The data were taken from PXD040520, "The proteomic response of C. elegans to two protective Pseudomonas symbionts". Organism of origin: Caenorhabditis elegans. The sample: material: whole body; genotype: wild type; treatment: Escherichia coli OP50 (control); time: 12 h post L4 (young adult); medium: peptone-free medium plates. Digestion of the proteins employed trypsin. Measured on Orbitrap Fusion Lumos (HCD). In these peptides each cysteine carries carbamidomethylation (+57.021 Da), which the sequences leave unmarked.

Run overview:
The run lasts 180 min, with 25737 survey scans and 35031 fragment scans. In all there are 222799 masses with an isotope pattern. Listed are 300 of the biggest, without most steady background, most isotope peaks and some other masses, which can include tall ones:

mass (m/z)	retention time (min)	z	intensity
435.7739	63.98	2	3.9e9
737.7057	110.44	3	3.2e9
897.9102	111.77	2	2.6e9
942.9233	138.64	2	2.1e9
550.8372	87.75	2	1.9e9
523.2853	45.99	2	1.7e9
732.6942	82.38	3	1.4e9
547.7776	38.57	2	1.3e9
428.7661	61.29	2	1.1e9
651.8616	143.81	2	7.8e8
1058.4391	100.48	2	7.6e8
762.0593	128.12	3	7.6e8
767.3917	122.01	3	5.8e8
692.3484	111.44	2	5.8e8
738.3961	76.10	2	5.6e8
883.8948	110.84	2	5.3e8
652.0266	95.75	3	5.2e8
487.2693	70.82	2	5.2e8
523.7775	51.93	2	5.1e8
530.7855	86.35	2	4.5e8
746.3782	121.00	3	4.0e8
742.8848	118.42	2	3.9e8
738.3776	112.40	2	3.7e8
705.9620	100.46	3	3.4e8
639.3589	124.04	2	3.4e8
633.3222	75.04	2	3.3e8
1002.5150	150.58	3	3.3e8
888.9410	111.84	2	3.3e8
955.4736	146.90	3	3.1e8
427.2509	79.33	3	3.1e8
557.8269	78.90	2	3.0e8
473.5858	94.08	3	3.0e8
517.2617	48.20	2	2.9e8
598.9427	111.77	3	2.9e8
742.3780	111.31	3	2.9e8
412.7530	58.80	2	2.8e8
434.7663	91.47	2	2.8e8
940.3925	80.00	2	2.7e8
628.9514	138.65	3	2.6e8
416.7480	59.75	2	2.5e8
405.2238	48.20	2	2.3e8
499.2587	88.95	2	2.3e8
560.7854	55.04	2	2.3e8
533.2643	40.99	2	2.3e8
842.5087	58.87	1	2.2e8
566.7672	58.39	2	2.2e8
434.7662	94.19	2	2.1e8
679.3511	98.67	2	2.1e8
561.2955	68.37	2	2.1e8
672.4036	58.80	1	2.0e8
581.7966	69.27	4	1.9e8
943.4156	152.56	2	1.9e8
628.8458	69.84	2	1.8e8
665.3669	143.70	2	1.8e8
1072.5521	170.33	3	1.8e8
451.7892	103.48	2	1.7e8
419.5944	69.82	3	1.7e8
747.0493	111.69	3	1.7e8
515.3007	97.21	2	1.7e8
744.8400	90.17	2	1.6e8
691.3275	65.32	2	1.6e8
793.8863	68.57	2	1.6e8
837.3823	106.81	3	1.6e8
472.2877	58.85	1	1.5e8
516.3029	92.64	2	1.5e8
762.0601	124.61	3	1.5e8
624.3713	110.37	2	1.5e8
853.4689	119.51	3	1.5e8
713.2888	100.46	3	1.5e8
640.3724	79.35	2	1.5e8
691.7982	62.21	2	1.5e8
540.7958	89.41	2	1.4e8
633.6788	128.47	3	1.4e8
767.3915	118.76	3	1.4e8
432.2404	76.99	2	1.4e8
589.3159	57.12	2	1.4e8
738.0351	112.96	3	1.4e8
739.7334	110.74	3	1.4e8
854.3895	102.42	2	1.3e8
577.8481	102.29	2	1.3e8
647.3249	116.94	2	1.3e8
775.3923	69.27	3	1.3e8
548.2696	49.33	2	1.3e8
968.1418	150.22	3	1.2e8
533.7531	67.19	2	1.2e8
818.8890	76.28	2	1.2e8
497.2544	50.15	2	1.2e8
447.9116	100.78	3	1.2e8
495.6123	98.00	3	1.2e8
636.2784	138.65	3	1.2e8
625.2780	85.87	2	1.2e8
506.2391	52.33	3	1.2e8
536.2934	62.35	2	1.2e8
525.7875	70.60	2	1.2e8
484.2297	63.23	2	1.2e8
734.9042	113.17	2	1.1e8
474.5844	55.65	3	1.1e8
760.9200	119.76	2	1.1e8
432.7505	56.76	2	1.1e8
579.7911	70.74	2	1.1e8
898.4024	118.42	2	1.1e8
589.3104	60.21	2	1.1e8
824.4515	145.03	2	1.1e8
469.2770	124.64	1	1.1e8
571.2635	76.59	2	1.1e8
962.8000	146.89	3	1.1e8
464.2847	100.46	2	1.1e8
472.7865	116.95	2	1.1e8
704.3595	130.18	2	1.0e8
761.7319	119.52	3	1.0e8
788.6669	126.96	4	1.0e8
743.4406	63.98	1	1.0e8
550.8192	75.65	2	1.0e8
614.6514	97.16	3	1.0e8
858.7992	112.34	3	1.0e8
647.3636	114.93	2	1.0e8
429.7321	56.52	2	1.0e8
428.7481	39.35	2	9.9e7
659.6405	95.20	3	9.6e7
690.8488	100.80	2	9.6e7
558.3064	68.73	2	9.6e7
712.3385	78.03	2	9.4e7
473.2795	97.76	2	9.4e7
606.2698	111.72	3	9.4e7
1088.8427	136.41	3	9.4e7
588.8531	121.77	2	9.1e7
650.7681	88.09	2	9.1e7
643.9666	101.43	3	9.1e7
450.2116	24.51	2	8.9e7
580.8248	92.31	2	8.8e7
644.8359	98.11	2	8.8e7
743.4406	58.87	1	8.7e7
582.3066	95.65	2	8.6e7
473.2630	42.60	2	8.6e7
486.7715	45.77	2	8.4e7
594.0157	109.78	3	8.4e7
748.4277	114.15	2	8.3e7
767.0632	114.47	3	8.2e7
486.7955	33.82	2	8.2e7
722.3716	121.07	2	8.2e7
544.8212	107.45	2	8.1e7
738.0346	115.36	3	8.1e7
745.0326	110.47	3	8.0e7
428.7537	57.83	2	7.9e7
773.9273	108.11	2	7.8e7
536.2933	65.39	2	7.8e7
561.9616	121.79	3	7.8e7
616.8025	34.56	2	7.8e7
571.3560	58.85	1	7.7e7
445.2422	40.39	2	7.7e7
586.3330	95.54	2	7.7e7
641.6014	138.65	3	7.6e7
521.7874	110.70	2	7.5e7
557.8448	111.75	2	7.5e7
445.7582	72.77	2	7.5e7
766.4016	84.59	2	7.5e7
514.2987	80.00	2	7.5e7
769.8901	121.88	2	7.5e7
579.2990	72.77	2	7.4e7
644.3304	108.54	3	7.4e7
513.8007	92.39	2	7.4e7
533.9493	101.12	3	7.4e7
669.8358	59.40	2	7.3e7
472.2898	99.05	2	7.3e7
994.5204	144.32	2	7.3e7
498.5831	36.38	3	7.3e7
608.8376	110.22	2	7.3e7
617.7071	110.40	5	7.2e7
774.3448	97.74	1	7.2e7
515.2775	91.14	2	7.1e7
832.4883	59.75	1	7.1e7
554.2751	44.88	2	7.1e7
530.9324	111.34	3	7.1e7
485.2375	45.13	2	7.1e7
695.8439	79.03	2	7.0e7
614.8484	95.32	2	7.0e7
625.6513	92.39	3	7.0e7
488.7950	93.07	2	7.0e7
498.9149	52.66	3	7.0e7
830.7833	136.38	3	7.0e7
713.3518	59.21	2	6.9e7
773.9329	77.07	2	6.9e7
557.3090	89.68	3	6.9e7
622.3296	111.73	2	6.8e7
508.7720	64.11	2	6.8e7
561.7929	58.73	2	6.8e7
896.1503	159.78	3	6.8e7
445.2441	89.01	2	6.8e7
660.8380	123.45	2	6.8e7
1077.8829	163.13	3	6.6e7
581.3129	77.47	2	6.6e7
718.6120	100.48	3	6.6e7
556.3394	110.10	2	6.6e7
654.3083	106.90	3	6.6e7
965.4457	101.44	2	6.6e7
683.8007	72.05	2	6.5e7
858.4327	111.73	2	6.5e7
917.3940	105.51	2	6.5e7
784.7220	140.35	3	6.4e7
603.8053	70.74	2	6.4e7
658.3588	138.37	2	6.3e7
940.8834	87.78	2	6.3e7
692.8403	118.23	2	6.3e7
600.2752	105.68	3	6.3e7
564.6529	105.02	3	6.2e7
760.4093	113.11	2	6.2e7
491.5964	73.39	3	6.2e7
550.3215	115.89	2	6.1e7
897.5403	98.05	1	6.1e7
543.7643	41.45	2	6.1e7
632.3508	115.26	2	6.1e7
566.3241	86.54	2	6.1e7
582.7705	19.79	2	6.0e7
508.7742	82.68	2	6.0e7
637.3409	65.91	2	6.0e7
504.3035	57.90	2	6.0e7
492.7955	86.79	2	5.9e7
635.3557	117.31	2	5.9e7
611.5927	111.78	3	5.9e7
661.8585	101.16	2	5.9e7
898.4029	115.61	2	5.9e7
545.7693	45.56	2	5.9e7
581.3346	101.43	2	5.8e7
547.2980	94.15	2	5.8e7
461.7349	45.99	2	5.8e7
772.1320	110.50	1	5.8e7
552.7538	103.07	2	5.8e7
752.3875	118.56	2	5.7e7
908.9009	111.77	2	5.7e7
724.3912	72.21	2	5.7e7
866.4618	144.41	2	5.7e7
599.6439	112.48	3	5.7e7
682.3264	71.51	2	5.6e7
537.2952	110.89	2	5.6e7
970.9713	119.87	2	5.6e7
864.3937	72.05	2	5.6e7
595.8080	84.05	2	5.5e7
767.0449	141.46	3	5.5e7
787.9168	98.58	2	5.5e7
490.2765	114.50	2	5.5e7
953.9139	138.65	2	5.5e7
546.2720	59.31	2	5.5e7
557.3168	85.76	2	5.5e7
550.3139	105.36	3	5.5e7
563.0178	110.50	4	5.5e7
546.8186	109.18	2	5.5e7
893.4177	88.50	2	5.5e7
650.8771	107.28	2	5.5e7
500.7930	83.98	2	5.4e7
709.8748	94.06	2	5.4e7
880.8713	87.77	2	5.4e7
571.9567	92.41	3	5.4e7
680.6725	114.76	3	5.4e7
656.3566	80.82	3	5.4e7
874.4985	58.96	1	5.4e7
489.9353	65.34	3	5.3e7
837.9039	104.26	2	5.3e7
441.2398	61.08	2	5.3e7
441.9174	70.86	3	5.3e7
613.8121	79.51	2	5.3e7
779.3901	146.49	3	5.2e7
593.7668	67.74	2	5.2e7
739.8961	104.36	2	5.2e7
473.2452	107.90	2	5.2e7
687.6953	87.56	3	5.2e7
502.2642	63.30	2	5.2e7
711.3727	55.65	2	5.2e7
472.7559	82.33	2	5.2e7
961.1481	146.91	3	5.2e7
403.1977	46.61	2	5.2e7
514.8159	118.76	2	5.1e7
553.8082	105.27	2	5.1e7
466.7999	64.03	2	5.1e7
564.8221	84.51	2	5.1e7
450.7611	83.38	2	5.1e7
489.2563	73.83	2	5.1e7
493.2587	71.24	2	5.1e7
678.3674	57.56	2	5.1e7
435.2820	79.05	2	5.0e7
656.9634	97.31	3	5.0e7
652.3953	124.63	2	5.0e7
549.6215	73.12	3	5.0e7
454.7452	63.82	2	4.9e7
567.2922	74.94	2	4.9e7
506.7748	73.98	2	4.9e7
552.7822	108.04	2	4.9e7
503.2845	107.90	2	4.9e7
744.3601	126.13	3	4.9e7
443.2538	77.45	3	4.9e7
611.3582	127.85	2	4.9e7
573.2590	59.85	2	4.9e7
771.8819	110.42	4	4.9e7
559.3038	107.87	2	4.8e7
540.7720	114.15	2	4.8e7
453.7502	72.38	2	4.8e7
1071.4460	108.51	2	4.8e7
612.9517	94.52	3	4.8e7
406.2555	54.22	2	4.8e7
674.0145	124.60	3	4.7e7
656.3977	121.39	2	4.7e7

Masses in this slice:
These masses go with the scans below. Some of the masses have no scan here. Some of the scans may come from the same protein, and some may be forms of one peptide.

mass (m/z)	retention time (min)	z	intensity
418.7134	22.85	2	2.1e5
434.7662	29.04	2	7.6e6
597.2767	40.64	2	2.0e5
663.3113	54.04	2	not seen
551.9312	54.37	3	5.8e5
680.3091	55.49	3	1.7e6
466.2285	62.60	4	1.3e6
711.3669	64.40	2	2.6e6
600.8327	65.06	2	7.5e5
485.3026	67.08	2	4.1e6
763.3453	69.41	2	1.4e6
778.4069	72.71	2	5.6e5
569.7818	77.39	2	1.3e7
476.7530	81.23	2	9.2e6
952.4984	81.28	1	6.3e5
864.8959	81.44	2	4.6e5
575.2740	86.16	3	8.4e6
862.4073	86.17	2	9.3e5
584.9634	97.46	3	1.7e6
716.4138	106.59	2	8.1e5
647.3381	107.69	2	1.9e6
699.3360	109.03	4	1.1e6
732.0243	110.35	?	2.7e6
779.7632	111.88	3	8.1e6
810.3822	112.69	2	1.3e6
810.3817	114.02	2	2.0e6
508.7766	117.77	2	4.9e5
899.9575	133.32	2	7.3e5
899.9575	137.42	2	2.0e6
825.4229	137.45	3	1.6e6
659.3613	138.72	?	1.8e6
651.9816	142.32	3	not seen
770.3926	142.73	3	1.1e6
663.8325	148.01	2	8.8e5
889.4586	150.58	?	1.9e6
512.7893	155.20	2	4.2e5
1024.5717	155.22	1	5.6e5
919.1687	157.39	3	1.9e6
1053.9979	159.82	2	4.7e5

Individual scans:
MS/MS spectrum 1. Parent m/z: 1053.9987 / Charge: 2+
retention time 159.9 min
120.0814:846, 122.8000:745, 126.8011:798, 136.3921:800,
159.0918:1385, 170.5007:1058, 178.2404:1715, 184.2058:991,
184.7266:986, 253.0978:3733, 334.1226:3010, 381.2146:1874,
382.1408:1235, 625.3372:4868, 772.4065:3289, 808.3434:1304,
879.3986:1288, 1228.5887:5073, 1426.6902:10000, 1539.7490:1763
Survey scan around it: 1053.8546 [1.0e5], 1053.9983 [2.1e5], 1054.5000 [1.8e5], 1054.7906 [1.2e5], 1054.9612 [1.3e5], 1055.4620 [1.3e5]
Top candidate: WM[Oxidation]SFLPTPTEEFPFFSK - fairly confident, 90%
What each peak is: imm F (120.0814); imm W (159.0918); b2 (334.1226); y3 (381.2146); M[Oxidation]SF internal (382.1408); y5 (625.3372); y6 (772.4065); b7 (879.3986); y10 (1228.5887); y12 (1426.6902); y13 (1539.7490)

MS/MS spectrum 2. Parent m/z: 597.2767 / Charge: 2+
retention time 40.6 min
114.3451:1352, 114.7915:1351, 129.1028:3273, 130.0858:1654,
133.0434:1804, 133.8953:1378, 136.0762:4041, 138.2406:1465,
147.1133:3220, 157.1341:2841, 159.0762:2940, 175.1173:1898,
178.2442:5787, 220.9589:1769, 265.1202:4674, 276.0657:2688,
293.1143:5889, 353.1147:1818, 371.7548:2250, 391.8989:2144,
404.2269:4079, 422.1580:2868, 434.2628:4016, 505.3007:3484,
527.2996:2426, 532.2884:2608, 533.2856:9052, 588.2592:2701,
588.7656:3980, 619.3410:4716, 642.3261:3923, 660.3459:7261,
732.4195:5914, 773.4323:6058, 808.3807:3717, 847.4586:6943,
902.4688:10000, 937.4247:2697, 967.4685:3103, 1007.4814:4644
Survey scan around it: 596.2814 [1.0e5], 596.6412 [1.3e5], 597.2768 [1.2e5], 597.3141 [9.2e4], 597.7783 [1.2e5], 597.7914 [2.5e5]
Top candidate: ADCDLNASTVK - confident, 99%
What each peak is: y1-H2O (129.1028); y1-NH3 (130.0858); imm C(cam) (133.0434); y1 (147.1133); a2 (159.0762); y4 (434.2628); y5 (505.3007); precursor-NH3²⁺ (588.7656); y6 (619.3410); y7 (732.4195); y8 (847.4586); y9 (1007.4814)
Likely also present: YEELQQTAGR, 2+, precursor 597.79. Ions: b2 (293.1143); y4 (404.2269); b3 (422.1580); y5 (532.2884); y6 (660.3459); y7 (773.4323); y8 (902.4688)

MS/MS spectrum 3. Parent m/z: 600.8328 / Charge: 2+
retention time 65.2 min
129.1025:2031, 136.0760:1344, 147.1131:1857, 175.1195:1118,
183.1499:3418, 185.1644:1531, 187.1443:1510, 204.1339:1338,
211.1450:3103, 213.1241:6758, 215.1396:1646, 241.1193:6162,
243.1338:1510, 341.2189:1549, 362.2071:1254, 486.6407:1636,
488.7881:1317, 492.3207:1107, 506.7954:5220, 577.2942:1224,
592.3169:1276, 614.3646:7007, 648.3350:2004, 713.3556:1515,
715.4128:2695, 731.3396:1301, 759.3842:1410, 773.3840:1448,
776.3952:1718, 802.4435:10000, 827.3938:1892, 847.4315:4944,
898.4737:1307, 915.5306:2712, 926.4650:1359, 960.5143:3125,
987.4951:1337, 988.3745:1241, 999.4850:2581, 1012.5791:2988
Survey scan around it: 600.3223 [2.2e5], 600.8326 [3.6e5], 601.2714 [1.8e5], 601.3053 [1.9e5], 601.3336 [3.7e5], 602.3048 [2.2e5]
Top candidate: STPLSTPITQR - confident, 99%
What each peak is: y1 (175.1195); y9²⁺ (506.7954); precursor-NH3²⁺ (592.3169); y5 (614.3646); y6 (715.4128); y7 (802.4435); y8 (915.5306); y9 (1012.5791)

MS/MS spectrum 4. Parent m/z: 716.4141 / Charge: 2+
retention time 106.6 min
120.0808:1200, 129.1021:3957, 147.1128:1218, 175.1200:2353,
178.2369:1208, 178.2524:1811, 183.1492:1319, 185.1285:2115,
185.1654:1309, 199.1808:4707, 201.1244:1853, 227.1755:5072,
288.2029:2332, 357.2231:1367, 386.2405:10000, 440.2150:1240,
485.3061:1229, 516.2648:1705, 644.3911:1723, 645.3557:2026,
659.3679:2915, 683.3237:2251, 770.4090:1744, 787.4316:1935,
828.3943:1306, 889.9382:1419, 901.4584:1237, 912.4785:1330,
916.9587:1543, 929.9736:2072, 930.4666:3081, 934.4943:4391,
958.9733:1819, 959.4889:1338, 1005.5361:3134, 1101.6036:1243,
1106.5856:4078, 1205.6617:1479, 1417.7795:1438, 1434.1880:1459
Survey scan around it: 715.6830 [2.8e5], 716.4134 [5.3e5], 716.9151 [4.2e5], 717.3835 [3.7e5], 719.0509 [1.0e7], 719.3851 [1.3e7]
Top candidate: LLVTAFQSSVPAAK - confident, 99%
What each peak is: imm F (120.0808); y1-H2O (129.1021); y1 (147.1128); a2 (199.1808); y2-NH3 (201.1244); b2 (227.1755); y4 (386.2405); y5 (485.3061); y7 (659.3679); y8-NH3 (770.4090); y8 (787.4316); y9 (934.4943); y10 (1005.5361); y11 (1106.5856); y12 (1205.6617)

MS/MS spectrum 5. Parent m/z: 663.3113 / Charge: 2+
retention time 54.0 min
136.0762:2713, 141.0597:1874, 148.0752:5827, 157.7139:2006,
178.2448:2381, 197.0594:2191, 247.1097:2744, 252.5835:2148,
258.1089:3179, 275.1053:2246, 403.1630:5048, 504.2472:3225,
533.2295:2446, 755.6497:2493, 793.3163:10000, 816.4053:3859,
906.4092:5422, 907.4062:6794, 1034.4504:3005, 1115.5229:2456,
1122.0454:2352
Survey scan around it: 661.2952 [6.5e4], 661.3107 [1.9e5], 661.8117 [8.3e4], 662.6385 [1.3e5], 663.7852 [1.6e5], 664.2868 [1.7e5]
Top candidate: no confident match

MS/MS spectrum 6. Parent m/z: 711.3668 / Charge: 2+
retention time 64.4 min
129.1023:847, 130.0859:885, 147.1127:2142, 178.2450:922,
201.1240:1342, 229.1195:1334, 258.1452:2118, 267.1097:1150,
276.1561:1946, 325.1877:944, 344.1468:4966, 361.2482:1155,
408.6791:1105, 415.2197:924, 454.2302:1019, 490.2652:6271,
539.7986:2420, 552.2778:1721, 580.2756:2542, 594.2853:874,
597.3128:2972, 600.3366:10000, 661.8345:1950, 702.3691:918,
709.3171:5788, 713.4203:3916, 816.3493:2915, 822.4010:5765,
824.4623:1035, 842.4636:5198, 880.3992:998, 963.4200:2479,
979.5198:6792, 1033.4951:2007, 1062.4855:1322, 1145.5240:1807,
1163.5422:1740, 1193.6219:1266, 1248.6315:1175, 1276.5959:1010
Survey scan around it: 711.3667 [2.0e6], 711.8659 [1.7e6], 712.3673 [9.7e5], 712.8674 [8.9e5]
Top candidate: VEDVHELPGGIEK - confident, 99%
What each peak is: y1-H2O (129.1023); y1-NH3 (130.0859); y1 (147.1127); a2 (201.1240); b2 (229.1195); y2-H2O (258.1452); HE internal (267.1097); y2 (276.1561); LPGG internal (325.1877); b3 (344.1468); PGGIE internal (454.2302); y9²⁺ (490.2652); y10²⁺ (539.7986); a5 (552.2778); b5 (580.2756); y11²⁺ (597.3128); y6 (600.3366); y12²⁺ (661.8345); precursor-H2O²⁺ (702.3691); b6 (709.3171); y7 (713.4203); b7 (822.4010); y8 (842.4636); y9 (979.5198); b10 (1033.4951); y11 (1193.6219)

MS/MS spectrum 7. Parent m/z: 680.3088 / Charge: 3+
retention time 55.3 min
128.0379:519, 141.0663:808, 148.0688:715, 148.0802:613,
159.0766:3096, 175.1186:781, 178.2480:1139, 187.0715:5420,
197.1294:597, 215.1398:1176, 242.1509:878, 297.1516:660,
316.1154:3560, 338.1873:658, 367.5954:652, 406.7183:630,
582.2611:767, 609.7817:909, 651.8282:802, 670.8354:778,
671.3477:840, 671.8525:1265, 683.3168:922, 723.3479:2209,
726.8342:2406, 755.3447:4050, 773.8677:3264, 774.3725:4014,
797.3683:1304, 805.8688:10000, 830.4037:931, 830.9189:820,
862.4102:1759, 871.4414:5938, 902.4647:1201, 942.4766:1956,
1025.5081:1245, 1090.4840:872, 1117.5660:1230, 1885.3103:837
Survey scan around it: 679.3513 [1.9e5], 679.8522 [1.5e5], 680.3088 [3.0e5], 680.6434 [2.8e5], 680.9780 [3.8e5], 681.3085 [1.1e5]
Top candidate: GEEITGSFEM[Oxidation]APNKNNER - confident, 99%
What each peak is: a2 (159.0766); y1 (175.1186); b2 (187.0715); IT-H2O internal (197.1294); IT internal (215.1398); b3 (316.1154); y10²⁺ (609.7817); y11²⁺ (683.3168); y13-CH4SO²⁺ (723.3479); y12²⁺ (726.8342); y13²⁺ (755.3447); y14-CH4SO²⁺ (773.8677); y14-CH4SO²⁺ iso1 (774.3725); y14²⁺ (805.8688); y15²⁺ (862.4102); y7 (871.4414); y8 (942.4766)

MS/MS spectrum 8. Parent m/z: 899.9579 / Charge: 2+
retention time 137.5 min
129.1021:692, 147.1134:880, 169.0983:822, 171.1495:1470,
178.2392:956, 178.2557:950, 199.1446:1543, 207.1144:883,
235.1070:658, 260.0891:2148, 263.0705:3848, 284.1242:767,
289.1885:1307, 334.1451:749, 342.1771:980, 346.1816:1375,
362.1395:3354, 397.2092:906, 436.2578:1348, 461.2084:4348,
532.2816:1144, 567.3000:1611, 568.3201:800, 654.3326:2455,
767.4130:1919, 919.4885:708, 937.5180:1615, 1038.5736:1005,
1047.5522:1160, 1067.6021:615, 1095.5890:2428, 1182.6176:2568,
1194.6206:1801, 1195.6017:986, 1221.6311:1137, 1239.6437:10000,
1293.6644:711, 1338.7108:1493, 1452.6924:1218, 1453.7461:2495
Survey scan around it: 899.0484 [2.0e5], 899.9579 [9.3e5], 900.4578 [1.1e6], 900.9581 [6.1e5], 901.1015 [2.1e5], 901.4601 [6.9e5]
Top candidate: VVM[Oxidation]DVGSGTGILSMFAAK - confident, 99%
What each peak is: y1-H2O (129.1021); y1 (147.1134); a2 (171.1495); b2 (199.1446); M[Oxidation]D internal (263.0705); y3 (289.1885); b3 (346.1816); VM[Oxidation]D internal (362.1395); b4-CH4SO (397.2092); y4 (436.2578); b4 (461.2084); y5 (567.3000); y6 (654.3326); y7 (767.4130); y9 (937.5180); y10 (1038.5736); y11 (1095.5890); y12 (1182.6176); y13-H2O (1221.6311); y13 (1239.6437); y14 (1338.7108); y15 (1453.7461)

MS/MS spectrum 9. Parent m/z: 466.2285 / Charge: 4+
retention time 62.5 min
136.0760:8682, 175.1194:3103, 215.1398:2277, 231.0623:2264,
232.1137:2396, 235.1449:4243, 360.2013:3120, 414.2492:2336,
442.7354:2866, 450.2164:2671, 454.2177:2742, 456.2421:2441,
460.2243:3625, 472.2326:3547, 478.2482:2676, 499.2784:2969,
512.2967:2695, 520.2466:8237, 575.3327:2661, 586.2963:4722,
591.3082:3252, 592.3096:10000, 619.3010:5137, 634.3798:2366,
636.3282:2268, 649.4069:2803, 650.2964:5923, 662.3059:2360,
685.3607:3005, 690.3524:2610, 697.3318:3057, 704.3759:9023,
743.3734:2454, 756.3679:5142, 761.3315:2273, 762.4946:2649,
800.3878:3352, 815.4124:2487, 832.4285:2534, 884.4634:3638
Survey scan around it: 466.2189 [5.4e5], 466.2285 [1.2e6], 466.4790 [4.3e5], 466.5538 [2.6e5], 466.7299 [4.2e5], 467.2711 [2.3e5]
Top candidate: VYDDSVGEIKEDHLSR - confident, 99%
What each peak is: imm Y (136.0760); y1 (175.1194); a2 (235.1449); y7²⁺ (442.7354); y8²⁺ (499.2784); y4 (512.2967); y10²⁺ (592.3096); y12²⁺ (685.3607); y6 (756.3679); y14²⁺ (800.3878); y7 (884.4634)

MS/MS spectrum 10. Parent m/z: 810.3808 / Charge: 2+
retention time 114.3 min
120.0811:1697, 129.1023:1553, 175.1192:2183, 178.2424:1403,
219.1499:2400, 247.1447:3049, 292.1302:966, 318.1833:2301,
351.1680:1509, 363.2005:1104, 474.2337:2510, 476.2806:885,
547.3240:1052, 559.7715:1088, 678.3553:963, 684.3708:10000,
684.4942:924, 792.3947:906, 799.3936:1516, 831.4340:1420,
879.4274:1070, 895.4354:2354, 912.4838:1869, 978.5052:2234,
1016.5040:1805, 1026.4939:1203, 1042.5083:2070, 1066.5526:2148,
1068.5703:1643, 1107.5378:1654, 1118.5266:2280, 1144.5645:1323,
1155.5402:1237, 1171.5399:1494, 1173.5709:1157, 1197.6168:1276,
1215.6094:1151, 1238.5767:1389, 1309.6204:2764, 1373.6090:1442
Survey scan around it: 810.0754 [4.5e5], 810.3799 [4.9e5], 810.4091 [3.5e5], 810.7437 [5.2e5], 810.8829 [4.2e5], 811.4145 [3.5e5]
Top candidate: VFAM[Oxidation]EFSNMALTSR - confident, 99%
What each peak is: imm F (120.0811); y1 (175.1192); a2 (219.1499); b2 (247.1447); b3 (318.1833); y3 (363.2005); y4 (476.2806); y5 (547.3240); y6 (678.3553); y7 (792.3947); y8 (879.4274); y9 (1026.4939); y10 (1155.5402); y11-CH4SO (1238.5767); y12-CH4SO (1309.6204); y12 (1373.6090)

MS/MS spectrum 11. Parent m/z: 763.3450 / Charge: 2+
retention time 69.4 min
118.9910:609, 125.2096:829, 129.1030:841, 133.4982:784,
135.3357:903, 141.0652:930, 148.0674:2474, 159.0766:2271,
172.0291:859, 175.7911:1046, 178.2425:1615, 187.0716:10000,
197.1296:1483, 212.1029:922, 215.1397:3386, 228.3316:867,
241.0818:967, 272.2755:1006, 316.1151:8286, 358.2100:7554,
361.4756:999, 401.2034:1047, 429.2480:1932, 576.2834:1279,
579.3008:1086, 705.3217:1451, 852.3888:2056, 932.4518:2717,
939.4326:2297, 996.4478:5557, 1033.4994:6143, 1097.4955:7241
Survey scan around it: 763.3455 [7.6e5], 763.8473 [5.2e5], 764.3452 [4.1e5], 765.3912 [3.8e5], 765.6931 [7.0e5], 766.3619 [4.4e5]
Compared with scan 7, this peptide measures about 513.23 Da lighter. Shared peaks include scan 7's b2 and b3. Moved by the same mass: scan 7's y7 to 358.2100 (y3 here), y8 to 429.2480 (y4 here).
Top candidate: GEEITGSFEM[Oxidation]APNK - confident, 99%
What each peak is: y1-H2O (129.1030); a2 (159.0766); b2 (187.0716); IT-H2O internal (197.1296); PN internal (212.1029); IT internal (215.1397); b3 (316.1151); y3 (358.2100); EITG internal (401.2034); y4 (429.2480); y5 (576.2834); y6 (705.3217); y7 (852.3888); y9-CH4SO (932.4518); y8 (939.4326); y9 (996.4478); y10-CH4SO (1033.4994); y10 (1097.4955)

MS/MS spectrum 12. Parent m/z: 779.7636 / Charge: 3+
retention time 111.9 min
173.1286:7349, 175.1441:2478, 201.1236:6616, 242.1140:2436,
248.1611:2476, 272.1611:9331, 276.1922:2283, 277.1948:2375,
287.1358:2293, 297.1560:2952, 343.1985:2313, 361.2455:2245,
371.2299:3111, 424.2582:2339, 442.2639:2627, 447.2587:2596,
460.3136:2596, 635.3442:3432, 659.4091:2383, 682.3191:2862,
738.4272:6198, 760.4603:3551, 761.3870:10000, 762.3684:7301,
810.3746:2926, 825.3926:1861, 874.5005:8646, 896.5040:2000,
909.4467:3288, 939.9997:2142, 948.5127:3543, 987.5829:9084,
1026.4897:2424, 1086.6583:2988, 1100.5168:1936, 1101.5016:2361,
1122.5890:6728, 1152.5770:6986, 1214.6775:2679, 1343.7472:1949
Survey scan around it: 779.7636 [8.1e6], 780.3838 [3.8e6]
Top candidate: TVAVAPAQQQEQVLNTAQVLTK - confident, 99%
What each peak is: a2 (173.1286); b2 (201.1236); y2 (248.1611); b3 (272.1611); NTA internal (287.1358); PAQ internal (297.1560); y3 (361.2455); b4 (371.2299); b5-H2O (424.2582); b5 (442.2639); y4 (460.3136); y6 (659.4091); PAQQQE internal (682.3191); y7 (760.4603); y8 (874.5005); y17-NH3²⁺ (939.9997); y17²⁺ (948.5127); y9 (987.5829); y10 (1086.6583); y12 (1343.7472)

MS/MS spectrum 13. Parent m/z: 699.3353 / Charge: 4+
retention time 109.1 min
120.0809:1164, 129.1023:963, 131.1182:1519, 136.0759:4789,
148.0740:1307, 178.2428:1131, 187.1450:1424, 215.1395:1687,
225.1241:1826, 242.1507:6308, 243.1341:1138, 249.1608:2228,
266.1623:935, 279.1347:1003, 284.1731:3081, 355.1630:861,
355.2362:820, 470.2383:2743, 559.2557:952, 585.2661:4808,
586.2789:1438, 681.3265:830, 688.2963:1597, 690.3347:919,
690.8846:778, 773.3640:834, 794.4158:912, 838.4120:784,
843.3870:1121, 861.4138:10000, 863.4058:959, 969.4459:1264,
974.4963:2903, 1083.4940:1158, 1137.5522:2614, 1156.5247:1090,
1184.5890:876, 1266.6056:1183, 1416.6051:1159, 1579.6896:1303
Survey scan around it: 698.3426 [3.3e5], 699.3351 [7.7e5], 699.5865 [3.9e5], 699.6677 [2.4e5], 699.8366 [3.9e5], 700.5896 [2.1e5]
Top candidate: LQLENEDKPEQGFEYIYIDGEHK - fairly confident, 90%
What each peak is: imm F (120.0809); y1-H2O (129.1023); imm Y (136.0759); LE-CO internal (215.1395); b2-NH3 (225.1241); b2 (242.1507); LE internal (243.1341); y2-H2O (266.1623); y2 (284.1731); PEQ internal (355.1630); b3 (355.2362); y4 (470.2383); PEQGF internal (559.2557); y5 (585.2661); y6-NH3 (681.3265); PEQGFE internal (688.2963); y7 (861.4138); y8 (974.4963); y9 (1137.5522); y10 (1266.6056)

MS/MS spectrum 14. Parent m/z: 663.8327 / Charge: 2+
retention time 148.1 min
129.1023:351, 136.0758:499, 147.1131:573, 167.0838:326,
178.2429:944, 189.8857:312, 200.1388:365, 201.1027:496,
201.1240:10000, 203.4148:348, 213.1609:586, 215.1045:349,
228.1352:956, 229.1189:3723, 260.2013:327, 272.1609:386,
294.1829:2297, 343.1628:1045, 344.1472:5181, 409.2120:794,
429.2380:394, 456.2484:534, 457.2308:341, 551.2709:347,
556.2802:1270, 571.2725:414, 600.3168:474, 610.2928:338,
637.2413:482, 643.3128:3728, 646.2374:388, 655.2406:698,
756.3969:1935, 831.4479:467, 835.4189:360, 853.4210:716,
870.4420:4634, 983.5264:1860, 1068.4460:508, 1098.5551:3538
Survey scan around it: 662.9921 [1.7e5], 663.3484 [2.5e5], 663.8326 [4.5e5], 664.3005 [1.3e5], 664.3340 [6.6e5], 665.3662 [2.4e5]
Top candidate: DLDINISFDFK - confident, 99%
What each peak is: y1-H2O (129.1023); y1 (147.1131); IN-CO internal (200.1388); a2 (201.1240); IN internal (228.1352); b2 (229.1189); y2 (294.1829); DIN internal (343.1628); b3 (344.1472); y3 (409.2120); a4 (429.2380); LDIN internal (456.2484); b4 (457.2308); y4 (556.2802); b5 (571.2725); y5 (643.3128); y6 (756.3969); y7-NH3 (853.4210); y7 (870.4420); y8 (983.5264); y9 (1098.5551)

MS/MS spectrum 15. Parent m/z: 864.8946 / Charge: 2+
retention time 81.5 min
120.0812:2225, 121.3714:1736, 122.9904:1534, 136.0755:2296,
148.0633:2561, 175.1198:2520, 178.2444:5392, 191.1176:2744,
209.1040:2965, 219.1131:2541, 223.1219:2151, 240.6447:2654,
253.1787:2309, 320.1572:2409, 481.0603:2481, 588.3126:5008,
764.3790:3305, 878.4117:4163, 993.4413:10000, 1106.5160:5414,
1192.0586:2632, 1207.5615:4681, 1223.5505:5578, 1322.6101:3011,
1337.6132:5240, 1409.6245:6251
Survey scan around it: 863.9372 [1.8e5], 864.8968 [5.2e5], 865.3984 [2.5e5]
Top candidate: AFTSDTIDNSGTCAIR - confident, 99%
What each peak is: imm F (120.0812); y1 (175.1198); a2 (191.1176); b2 (219.1131); b3 (320.1572); y7 (764.3790); y8 (878.4117); y9 (993.4413); y10 (1106.5160); y11 (1207.5615); y12 (1322.6101); y13 (1409.6245)

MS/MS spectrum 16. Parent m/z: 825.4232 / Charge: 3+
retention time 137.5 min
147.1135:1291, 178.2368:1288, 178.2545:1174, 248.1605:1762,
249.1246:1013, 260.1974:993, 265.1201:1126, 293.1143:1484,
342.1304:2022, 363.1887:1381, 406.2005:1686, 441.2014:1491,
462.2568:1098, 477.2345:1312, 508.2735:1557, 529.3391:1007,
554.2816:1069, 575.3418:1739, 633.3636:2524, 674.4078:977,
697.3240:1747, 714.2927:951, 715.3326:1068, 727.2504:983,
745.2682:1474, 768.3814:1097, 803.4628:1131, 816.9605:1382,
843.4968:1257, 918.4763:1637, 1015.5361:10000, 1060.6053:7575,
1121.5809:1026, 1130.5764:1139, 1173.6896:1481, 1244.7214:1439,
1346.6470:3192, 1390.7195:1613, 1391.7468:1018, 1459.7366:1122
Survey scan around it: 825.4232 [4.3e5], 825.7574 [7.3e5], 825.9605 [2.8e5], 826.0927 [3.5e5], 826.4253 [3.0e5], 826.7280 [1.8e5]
Top candidate: KLYDLPIDGDSELPDEVLVDTK - confident, 99%
What each peak is: y1 (147.1135); y2 (248.1605); PDE internal (342.1304); y3 (363.1887); PDEV internal (441.2014); y4 (462.2568); b9²⁺ (508.2735); PDEVL internal (554.2816); y5 (575.3418); b5 (633.3636); y6 (674.4078); y7 (803.4628); b7 (843.4968); y8 (918.4763); b9 (1015.5361); b10 (1130.5764); b12 (1346.6470); b13 (1459.7366)

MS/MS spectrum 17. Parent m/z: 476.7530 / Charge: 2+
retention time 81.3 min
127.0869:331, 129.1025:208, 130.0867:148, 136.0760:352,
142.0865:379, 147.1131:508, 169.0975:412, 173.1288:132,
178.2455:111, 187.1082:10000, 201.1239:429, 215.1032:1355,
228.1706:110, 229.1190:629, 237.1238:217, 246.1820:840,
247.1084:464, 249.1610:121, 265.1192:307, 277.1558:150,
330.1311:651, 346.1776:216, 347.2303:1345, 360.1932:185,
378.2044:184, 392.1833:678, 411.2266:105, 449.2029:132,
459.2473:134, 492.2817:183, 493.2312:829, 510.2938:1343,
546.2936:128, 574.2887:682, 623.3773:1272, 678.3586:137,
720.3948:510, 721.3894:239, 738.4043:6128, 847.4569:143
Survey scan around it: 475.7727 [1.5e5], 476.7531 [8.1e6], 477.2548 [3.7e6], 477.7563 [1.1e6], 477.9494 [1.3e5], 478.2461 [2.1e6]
Top candidate: DVDLYTVK - confident, 99%
What each peak is: y1-H2O (129.1025); y1-NH3 (130.0867); imm Y (136.0760); y1 (147.1131); TV-CO internal (173.1288); a2 (187.1082); TV internal (201.1239); b2 (215.1032); y2-H2O (228.1706); DL internal (229.1190); YT-CO internal (237.1238); y2 (246.1820); YT-H2O internal (247.1084); LY-CO internal (249.1610); YT internal (265.1192); LY internal (277.1558); b3 (330.1311); y3 (347.2303); LYT-H2O internal (360.1932); LYT internal (378.2044); DLY internal (392.1833); y4-H2O (492.2817); DLYT internal (493.2312); y4 (510.2938); y5 (623.3773); y6-H2O (720.3948); y6 (738.4043)

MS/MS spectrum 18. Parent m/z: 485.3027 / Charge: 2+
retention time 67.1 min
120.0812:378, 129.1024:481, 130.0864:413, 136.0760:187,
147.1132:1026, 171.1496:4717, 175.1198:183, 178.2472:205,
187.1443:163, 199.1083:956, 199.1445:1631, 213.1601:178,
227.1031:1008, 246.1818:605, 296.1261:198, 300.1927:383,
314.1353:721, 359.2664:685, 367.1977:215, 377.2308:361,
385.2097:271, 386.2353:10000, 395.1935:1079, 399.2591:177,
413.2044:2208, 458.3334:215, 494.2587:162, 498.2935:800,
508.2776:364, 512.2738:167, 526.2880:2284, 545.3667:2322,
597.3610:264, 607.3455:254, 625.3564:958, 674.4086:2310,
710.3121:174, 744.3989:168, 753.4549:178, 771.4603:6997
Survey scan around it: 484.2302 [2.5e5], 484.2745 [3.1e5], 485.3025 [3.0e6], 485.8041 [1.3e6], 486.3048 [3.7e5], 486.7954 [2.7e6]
Top candidate: VVPESVIVK - confident, 99%
What each peak is: y1-H2O (129.1024); y1-NH3 (130.0864); y1 (147.1132); a2 (171.1496); PE-CO internal (199.1083); b2 (199.1445); VI internal (213.1601); PE internal (227.1031); y2 (246.1818); PES-H2O internal (296.1261); SVI internal (300.1927); PES internal (314.1353); y3 (359.2664); y7-H2O²⁺ (377.2308); y7²⁺ (386.2353); SVIV internal (399.2591); VPES internal (413.2044); y4 (458.3334); b5-H2O (494.2587); b5 (512.2738); PESVI internal (526.2880); y5 (545.3667); PESVIV internal (625.3564); y6 (674.4086); y7-H2O (753.4549); y7 (771.4603)

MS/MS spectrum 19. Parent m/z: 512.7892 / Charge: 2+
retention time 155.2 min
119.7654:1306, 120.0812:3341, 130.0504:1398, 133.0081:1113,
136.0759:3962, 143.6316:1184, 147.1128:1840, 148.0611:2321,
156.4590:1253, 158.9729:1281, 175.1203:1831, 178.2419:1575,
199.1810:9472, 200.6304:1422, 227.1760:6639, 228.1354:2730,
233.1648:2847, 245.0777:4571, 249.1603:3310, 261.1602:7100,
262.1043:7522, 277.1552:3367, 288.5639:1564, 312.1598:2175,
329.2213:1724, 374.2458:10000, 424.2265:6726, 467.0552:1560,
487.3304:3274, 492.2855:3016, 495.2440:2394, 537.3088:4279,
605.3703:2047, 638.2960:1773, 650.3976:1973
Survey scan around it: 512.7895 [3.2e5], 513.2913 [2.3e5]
Top candidate: LIFLYLNE - confident, 99%
What each peak is: imm F (120.0812); y1-H2O (130.0504); imm Y (136.0759); y1 (148.0611); a2 (199.1810); b2 (227.1760); LN internal (228.1354); IF-CO internal (233.1648); y2-NH3 (245.0777); LY-CO internal (249.1603); IF internal (261.1602); y2 (262.1043); LY internal (277.1552); b3 (374.2458); FLY internal (424.2265); b4 (487.3304); IFLY internal (537.3088); b5 (650.3976)

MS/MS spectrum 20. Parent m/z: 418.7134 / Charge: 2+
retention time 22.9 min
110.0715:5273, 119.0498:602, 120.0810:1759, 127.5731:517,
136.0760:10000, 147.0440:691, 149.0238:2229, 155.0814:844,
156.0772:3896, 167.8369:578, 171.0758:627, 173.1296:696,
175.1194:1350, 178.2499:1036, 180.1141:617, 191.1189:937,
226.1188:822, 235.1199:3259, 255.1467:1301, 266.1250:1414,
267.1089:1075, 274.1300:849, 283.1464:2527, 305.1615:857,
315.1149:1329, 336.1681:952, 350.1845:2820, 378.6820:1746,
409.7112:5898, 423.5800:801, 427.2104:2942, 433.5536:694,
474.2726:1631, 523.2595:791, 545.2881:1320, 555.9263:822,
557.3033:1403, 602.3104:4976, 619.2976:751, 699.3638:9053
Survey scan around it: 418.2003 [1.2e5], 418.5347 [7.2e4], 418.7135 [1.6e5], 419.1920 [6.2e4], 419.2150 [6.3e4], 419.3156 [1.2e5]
Top candidate: HPGCLPR - confident, 99%
What each peak is: imm H (110.0715); PG internal (155.0814); y1 (175.1194); b2 (235.1199); y2-NH3 (255.1467); b3-H2O (274.1300); PGC internal (315.1149); y6²⁺ (350.1845); precursor-H2O²⁺ (409.7112); y4 (545.2881); y5 (602.3104); y6 (699.3638)

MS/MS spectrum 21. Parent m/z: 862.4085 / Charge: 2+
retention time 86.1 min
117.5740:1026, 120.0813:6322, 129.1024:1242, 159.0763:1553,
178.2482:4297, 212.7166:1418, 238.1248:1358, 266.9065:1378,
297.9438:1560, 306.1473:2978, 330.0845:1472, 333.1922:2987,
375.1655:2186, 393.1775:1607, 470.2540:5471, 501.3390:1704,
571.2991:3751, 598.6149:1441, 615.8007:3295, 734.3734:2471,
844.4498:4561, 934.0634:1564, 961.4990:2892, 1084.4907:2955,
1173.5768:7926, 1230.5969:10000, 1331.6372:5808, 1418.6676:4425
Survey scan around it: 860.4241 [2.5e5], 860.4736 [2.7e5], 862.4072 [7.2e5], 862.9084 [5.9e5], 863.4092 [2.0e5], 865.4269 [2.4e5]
Top candidate: TGFSTGPDVQYTHWK - confident, 99%
What each peak is: imm F (120.0813); y1-H2O (129.1024); b2 (159.0763); b3 (306.1473); y2 (333.1922); b4-H2O (375.1655); b4 (393.1775); y3 (470.2540); y4 (571.2991); y10²⁺ (615.8007); y5 (734.3734); y7 (961.4990); y9 (1173.5768); y10 (1230.5969); y11 (1331.6372); y12 (1418.6676)

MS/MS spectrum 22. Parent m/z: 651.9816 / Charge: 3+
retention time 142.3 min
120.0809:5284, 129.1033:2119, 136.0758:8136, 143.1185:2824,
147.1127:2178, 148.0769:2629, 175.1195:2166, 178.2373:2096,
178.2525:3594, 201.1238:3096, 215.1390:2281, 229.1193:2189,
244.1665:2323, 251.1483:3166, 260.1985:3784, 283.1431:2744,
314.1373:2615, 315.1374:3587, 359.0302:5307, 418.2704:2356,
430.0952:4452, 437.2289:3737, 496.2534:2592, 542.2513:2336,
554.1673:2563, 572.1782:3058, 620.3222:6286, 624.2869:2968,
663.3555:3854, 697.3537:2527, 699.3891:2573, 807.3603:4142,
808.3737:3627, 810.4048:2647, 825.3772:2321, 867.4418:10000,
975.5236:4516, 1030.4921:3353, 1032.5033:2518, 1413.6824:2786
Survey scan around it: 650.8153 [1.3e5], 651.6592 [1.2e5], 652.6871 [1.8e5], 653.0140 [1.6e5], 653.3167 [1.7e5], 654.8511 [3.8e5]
Top candidate: IHWWDSVYGFNMSAIK - confident, 99%
What each peak is: imm F (120.0809); y1-H2O (129.1033); imm Y (136.0758); y1 (147.1127); y4-NH3²⁺ (201.1238); b2 (251.1483); y2 (260.1985); y4 (418.2704); b3 (437.2289); y6 (663.3555); b6-H2O (807.3603); y7 (810.4048); b6 (825.3772); y8 (867.4418); y9 (1030.4921)

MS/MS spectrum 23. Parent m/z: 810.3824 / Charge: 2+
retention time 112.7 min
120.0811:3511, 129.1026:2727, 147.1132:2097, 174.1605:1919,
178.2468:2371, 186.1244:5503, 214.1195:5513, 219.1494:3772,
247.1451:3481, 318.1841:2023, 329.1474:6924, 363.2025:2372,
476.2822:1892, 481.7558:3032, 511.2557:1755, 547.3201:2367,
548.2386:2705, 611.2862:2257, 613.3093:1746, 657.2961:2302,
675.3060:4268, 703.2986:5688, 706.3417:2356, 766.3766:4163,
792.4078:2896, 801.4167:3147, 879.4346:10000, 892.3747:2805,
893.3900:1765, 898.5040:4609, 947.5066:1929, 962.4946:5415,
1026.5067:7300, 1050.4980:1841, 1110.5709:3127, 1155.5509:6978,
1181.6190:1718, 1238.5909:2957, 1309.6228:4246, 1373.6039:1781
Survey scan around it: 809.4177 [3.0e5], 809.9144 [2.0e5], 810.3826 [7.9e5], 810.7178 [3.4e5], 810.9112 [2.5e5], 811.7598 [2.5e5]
Same precursor as scan 10, but 2 min earlier. The peaks in common include that scan's y3, y4, y5, y7, y8, y9, y10 and y12.
Top candidate: VFAM[Oxidation]EFSNMALTSR - confident, 99%
What each peak is: imm F (120.0811); a2 (219.1494); b2 (247.1451); b3 (318.1841); y3 (363.2025); y4 (476.2822); y5 (547.3201); y7 (792.4078); y8 (879.4346); y9 (1026.5067); y10 (1155.5509); y11-CH4SO (1238.5909); y12-CH4SO (1309.6228); y12 (1373.6039)

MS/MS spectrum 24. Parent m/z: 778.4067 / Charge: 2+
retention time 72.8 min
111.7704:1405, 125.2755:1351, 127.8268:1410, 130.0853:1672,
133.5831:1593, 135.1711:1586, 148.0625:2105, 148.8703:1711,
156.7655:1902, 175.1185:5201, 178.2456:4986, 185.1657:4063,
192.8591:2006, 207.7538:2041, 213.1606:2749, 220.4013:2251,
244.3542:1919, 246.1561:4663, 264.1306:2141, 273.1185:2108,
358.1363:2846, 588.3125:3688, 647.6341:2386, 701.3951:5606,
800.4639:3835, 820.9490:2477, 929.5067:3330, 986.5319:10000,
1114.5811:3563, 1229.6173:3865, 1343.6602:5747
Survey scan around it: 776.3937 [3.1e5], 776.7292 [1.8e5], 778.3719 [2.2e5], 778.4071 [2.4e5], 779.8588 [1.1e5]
Top candidate: IVNDQGEVIVQDAR - confident, 99%
What each peak is: y1 (175.1185); a2 (185.1657); b2 (213.1606); y2 (246.1561); NDQ internal (358.1363); y5 (588.3125); y6 (701.3951); y7 (800.4639); y8 (929.5067); y9 (986.5319); y10 (1114.5811); y11 (1229.6173); y12 (1343.6602)

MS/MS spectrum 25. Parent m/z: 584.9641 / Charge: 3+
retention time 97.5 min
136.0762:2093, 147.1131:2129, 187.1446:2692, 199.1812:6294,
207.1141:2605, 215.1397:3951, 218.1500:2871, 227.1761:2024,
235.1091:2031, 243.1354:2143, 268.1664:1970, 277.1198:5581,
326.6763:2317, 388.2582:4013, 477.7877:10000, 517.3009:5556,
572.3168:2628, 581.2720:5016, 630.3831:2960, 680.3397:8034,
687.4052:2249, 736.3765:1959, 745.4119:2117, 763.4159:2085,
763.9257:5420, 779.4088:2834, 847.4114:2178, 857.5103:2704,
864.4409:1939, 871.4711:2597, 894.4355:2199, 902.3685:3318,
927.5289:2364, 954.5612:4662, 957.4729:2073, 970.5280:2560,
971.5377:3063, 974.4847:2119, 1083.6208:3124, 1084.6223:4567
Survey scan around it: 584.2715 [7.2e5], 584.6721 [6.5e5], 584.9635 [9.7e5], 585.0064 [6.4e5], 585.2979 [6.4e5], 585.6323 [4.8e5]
Top candidate: N[Deamidated]GVTHAVVDNDLEGIAK - fairly confident, 95%
What each peak is: y1 (147.1131); y2 (218.1500); y4 (388.2582); y5 (517.3009); b6 (581.2720); y6 (630.3831); b7 (680.3397); y7 (745.4119); b8 (779.4088); b9 (894.4355); y9 (974.4847)

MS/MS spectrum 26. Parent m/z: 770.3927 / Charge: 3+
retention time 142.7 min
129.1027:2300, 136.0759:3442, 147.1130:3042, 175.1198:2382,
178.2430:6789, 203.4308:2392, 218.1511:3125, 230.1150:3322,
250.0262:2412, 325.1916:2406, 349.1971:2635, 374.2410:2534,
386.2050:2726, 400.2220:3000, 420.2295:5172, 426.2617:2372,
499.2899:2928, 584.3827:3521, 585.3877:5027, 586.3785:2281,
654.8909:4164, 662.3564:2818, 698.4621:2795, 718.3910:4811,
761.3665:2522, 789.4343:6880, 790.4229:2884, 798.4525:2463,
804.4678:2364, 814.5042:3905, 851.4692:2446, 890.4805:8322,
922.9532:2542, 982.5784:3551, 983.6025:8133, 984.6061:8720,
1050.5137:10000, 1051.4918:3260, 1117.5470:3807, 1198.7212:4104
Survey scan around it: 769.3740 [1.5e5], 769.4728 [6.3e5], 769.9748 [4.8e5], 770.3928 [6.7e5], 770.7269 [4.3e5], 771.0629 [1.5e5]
Top candidate: ISQAVYLALDNACTAAQVAMAK - confident, 99%
What each peak is: y1-H2O (129.1027); imm Y (136.0759); y1 (147.1130); y2 (218.1511); y3 (349.1971); SQAV internal (386.2050); b4 (400.2220); y4 (420.2295); b5 (499.2899); b6 (662.3564); y7 (718.3910); y8 (789.4343); y9 (890.4805); y10 (1050.5137)

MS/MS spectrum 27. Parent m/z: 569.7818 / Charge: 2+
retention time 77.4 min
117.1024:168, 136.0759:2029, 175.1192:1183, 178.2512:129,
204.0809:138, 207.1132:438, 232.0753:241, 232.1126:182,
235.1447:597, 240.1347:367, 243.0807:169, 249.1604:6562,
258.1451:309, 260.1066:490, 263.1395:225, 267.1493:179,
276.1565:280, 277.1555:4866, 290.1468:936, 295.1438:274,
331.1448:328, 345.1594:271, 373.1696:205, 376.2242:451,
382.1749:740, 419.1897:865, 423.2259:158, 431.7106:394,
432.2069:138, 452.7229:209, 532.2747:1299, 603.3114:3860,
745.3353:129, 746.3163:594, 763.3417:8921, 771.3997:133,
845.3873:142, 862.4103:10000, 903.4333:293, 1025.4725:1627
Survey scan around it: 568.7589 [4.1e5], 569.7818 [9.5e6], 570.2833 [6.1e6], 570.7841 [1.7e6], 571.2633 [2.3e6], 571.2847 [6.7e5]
Top candidate: LYVCAIEDR - confident, 99%
What each peak is: imm Y (136.0759); y1 (175.1192); CA-CO internal (204.0809); CA internal (232.0753); VC-CO internal (232.1126); YV-CO internal (235.1447); a2 (249.1604); VC internal (260.1066); YV internal (263.1395); b2 (277.1555); y2 (290.1468); VCA internal (331.1448); CAI internal (345.1594); y6-H2O²⁺ (373.1696); b3 (376.2242); y6²⁺ (382.1749); y3 (419.1897); y7²⁺ (431.7106); y4 (532.2747); y5 (603.3114); y6-H2O (745.3353); y6-NH3 (746.3163); y6 (763.3417); y7-NH3 (845.3873); y7 (862.4103); y8 (1025.4725)

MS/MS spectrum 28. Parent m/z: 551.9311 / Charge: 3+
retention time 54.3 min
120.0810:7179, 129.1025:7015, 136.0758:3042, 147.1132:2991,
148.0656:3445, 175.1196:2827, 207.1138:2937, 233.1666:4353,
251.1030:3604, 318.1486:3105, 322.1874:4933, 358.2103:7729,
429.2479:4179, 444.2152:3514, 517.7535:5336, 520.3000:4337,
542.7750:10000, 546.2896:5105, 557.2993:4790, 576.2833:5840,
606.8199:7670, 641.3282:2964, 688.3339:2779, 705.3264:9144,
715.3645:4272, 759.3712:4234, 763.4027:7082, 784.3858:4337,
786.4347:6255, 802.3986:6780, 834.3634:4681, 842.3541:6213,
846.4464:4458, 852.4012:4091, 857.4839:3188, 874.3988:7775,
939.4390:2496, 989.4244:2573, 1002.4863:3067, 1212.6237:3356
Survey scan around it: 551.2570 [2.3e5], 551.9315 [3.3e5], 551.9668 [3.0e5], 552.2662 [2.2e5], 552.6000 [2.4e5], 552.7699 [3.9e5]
Compared with scan 11, the neutral mass is about 128.10 Da heavier. Recurring here: scan 11's y3, y4, y5, y6, y7 and y8. Shifted by that mass: that scan's b3 to 444.2152 (b4 here).
Top candidate: KGEEITGSFEM[Oxidation]APNK - confident, 99%
What each peak is: imm F (120.0810); y1-H2O (129.1025); y1 (147.1132); y3 (358.2103); y4 (429.2479); b4 (444.2152); b5 (557.2993); y5 (576.2833); y6-CH4SO (641.3282); y6 (705.3264); b7 (715.3645); b8-H2O (784.3858); b8 (802.3986); y7 (852.4012); y8 (939.4390)

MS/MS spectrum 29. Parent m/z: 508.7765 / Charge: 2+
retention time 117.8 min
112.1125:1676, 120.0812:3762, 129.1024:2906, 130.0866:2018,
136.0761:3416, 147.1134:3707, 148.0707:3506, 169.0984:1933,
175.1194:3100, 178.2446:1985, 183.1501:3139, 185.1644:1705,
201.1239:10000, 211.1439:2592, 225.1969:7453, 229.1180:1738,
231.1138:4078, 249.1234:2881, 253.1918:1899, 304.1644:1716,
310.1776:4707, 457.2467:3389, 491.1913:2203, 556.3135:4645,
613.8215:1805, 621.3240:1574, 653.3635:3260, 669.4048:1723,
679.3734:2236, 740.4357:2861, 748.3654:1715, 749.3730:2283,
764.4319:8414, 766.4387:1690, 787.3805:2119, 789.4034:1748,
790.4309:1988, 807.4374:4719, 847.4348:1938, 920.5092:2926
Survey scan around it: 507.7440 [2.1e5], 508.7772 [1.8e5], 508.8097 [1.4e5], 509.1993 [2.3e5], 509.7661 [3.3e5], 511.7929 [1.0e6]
Top candidate: EFAIVFYK - confident, 99%
What each peak is: imm F (120.0812); y1-H2O (129.1024); y1-NH3 (130.0866); imm Y (136.0761); y1 (147.1134); a2 (249.1234); y2 (310.1776); y3 (457.2467); y4 (556.3135); y5 (669.4048); y6 (740.4357)

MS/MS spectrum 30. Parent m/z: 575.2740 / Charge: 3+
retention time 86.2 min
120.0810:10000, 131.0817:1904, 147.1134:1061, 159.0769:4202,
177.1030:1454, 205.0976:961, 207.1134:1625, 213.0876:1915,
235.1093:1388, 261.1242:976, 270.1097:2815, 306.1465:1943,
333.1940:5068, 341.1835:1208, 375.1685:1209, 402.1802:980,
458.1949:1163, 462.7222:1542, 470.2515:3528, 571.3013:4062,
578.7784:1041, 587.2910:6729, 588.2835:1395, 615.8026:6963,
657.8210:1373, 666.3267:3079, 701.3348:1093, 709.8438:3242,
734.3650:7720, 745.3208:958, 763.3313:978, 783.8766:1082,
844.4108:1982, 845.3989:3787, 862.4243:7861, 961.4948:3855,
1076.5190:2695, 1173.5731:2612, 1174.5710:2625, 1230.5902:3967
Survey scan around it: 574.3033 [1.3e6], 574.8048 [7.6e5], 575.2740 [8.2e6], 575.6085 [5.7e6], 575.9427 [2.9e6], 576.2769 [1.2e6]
Same neutral mass as scan 21, in a different charge state and at about the same time. Shared peaks include that scan's y2, y3, y4, y5, y7, y9, y10 and y10²⁺.
Top candidate: TGFSTGPDVQYTHWK - confident, 99%
What each peak is: imm F (120.0810); a2 (131.0817); y1 (147.1134); b2 (159.0769); GF-CO internal (177.1030); GF internal (205.0976); FS-CO internal (207.1134); PD internal (213.0876); FS internal (235.1093); GPD internal (270.1097); b3 (306.1465); y2 (333.1940); b4-H2O (375.1685); YTH internal (402.1802); y3 (470.2515); y4 (571.3013); y9-NH3²⁺ (578.7784); y9²⁺ (587.2910); y10²⁺ (615.8026); y11²⁺ (666.3267); y12-NH3²⁺ (701.3348); y12²⁺ (709.8438); y5 (734.3650); b8-H2O (745.3208); b8 (763.3313); y6-H2O (844.4108); y6-NH3 (845.3989); y6 (862.4243); y7 (961.4948); y8 (1076.5190); y9 (1173.5731); y9 iso1 (1174.5710); y10 (1230.5902)

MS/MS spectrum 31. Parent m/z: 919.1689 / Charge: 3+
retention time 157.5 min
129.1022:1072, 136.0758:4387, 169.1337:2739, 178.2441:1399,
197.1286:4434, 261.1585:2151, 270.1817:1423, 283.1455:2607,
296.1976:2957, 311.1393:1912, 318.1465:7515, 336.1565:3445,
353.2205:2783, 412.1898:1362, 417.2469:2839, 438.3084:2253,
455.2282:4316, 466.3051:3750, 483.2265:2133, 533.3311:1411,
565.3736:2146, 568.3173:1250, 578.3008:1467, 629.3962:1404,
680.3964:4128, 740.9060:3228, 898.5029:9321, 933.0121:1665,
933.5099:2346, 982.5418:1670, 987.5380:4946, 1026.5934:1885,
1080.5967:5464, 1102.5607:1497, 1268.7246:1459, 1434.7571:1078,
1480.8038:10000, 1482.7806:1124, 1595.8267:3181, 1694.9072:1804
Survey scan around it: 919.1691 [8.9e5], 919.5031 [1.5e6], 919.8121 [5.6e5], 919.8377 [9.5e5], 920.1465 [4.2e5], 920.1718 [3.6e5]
Top candidate: ATYFLPVVGLVDPDELKPGDLVGVNK - confident, 99%
What each peak is: y1-H2O (129.1022); imm Y (136.0758); PV-CO internal (169.1337); PV internal (197.1286); y2 (261.1585); VGL internal (270.1817); YF-CO internal (283.1455); PVV internal (296.1976); YF internal (311.1393); b3-H2O (318.1465); b3 (336.1565); PVVG internal (353.2205); TYF internal (412.1898); y4 (417.2469); a4 (455.2282); PVVGL internal (466.3051); b4 (483.2265); PVVGLV internal (565.3736); b5-H2O (578.3008); y6 (629.3962); y14²⁺ (740.9060); y9 (898.5029); y18²⁺ (933.0121); y18²⁺ iso1 (933.5099); y19²⁺ (982.5418); y10 (1026.5934); y21²⁺ (1080.5967); y12 (1268.7246); y14 (1480.8038); y15 (1595.8267); y16 (1694.9072)

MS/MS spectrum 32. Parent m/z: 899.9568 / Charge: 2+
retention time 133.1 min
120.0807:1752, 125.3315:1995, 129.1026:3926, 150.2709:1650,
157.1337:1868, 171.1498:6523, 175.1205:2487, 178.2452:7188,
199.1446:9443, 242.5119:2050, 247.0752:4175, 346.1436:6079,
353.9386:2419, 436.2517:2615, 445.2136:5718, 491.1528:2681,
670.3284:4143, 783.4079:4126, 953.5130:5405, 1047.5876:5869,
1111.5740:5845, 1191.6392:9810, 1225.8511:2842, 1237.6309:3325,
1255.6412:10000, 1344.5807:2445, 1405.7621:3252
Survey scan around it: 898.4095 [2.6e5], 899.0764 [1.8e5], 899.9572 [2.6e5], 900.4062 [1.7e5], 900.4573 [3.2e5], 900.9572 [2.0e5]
Top candidate: VVMDVGSGTGILSM[Oxidation]FAAK - fairly confident, 90%
What each peak is: imm F (120.0807); y1-H2O (129.1026); a2 (171.1498); b2 (199.1446); MD internal (247.0752); VMD internal (346.1436); y4 (436.2517); b4 (445.2136); y6 (670.3284); y7 (783.4079); y9 (953.5130); y11-CH4SO (1047.5876); y11 (1111.5740); y13-CH4SO (1191.6392); y13-H2O (1237.6309); y13 (1255.6412)

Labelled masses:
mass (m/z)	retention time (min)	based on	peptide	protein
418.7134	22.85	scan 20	HPGCLPR	tag-18
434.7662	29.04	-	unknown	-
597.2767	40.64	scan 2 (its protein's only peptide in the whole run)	ADCDLNASTVK	ran-5 (rests on one peptide)
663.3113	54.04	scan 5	unknown	-
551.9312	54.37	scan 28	KGEEITGSFEM[Oxidation]APNK	prmt-1
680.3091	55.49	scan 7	GEEITGSFEM[Oxidation]APNKNNER	prmt-1
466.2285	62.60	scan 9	VYDDSVGEIKEDHLSR	pod-2
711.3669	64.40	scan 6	VEDVHELPGGIEK	prmt-1
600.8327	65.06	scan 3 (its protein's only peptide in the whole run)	STPLSTPITQR	npp-19 (rests on one peptide)
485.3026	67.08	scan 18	VVPESVIVK	Prion-like-(Q/N-rich)-domain-bearing protein (Q23447)
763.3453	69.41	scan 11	GEEITGSFEM[Oxidation]APNK	prmt-1
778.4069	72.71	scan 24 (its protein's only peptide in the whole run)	IVNDQGEVIVQDAR	nxnr-1 (rests on one peptide)
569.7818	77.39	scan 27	LYVCAIEDR	prmt-1
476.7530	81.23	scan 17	DVDLYTVK	prmt-1
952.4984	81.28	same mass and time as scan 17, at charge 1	DVDLYTVK	prmt-1
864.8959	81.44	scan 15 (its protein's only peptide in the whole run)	AFTSDTIDNSGTCAIR	C6 domain-containing protein (B5U8L3) (rests on one peptide)
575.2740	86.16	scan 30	TGFSTGPDVQYTHWK	prmt-1
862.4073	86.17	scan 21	TGFSTGPDVQYTHWK	prmt-1
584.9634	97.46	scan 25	N[Deamidated]GVTHAVVDNDLEGIAK	pod-2
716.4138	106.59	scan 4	LLVTAFQSSVPAAK	him-3
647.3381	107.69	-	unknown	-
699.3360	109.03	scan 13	LQLENEDKPEQGFEYIYIDGEHK	pod-2
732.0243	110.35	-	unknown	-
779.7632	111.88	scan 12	TVAVAPAQQQEQVLNTAQVLTK	Prion-like-(Q/N-rich)-domain-bearing protein (Q23447)
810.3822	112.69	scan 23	VFAM[Oxidation]EFSNMALTSR	prmt-1
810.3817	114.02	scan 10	VFAM[Oxidation]EFSNMALTSR	prmt-1
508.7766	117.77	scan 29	EFAIVFYK	him-3
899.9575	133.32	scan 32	VVMDVGSGTGILSM[Oxidation]FAAK	prmt-1
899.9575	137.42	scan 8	VVM[Oxidation]DVGSGTGILSMFAAK	prmt-1
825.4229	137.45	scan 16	KLYDLPIDGDSELPDEVLVDTK	pod-2
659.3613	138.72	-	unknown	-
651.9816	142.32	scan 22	IHWWDSVYGFNMSAIK	prmt-1
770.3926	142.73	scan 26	ISQAVYLALDNACTAAQVAMAK	pod-2
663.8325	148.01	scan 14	DLDINISFDFK	prmt-1
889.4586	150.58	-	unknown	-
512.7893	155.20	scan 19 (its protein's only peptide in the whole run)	LIFLYLNE	atp-6 (rests on one peptide)
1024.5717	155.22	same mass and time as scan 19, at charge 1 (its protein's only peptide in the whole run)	LIFLYLNE	atp-6 (rests on one peptide)
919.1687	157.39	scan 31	ATYFLPVVGLVDPDELKPGDLVGVNK	rpt-5
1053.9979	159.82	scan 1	WM[Oxidation]SFLPTPTEEFPFFSK	pod-2

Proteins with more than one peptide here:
- Scans 1, 9, 13, 16, 25 and 26: 6 peptides of Acetyl-CoA carboxylase (pod-2, H2L0M0). These scans cover residues 526-547, 959-974, 1316-1337, 1606-1628, 1744-1760 and 1764-1780 of its 2165 residues.
- Scans 4 and 29: 2 peptides of HORMA domain-containing protein (him-3, G5EBG0). These scans cover residues 70-83 and 103-110 of its 291 residues.
- Scans 6, 7, 8, 10, 11, 14, 17, 21, 22, 23, 27, 28, 30 and 32: 11 peptides of Protein arginine N-methyltransferase 1 (prmt-1, Q9U2X0). These scans cover residues 65-82, 88-101, 120-132, 175-183, 190-205, 231-238, 276-290 and 304-333 of its 348 residues.
- Scans 12 and 18: 2 peptides of Prion-like-(Q/N-rich)-domain-bearing protein (CELE_ZK180.6, Q23447). These scans cover residues 149-170 and 262-270 of its 701 residues.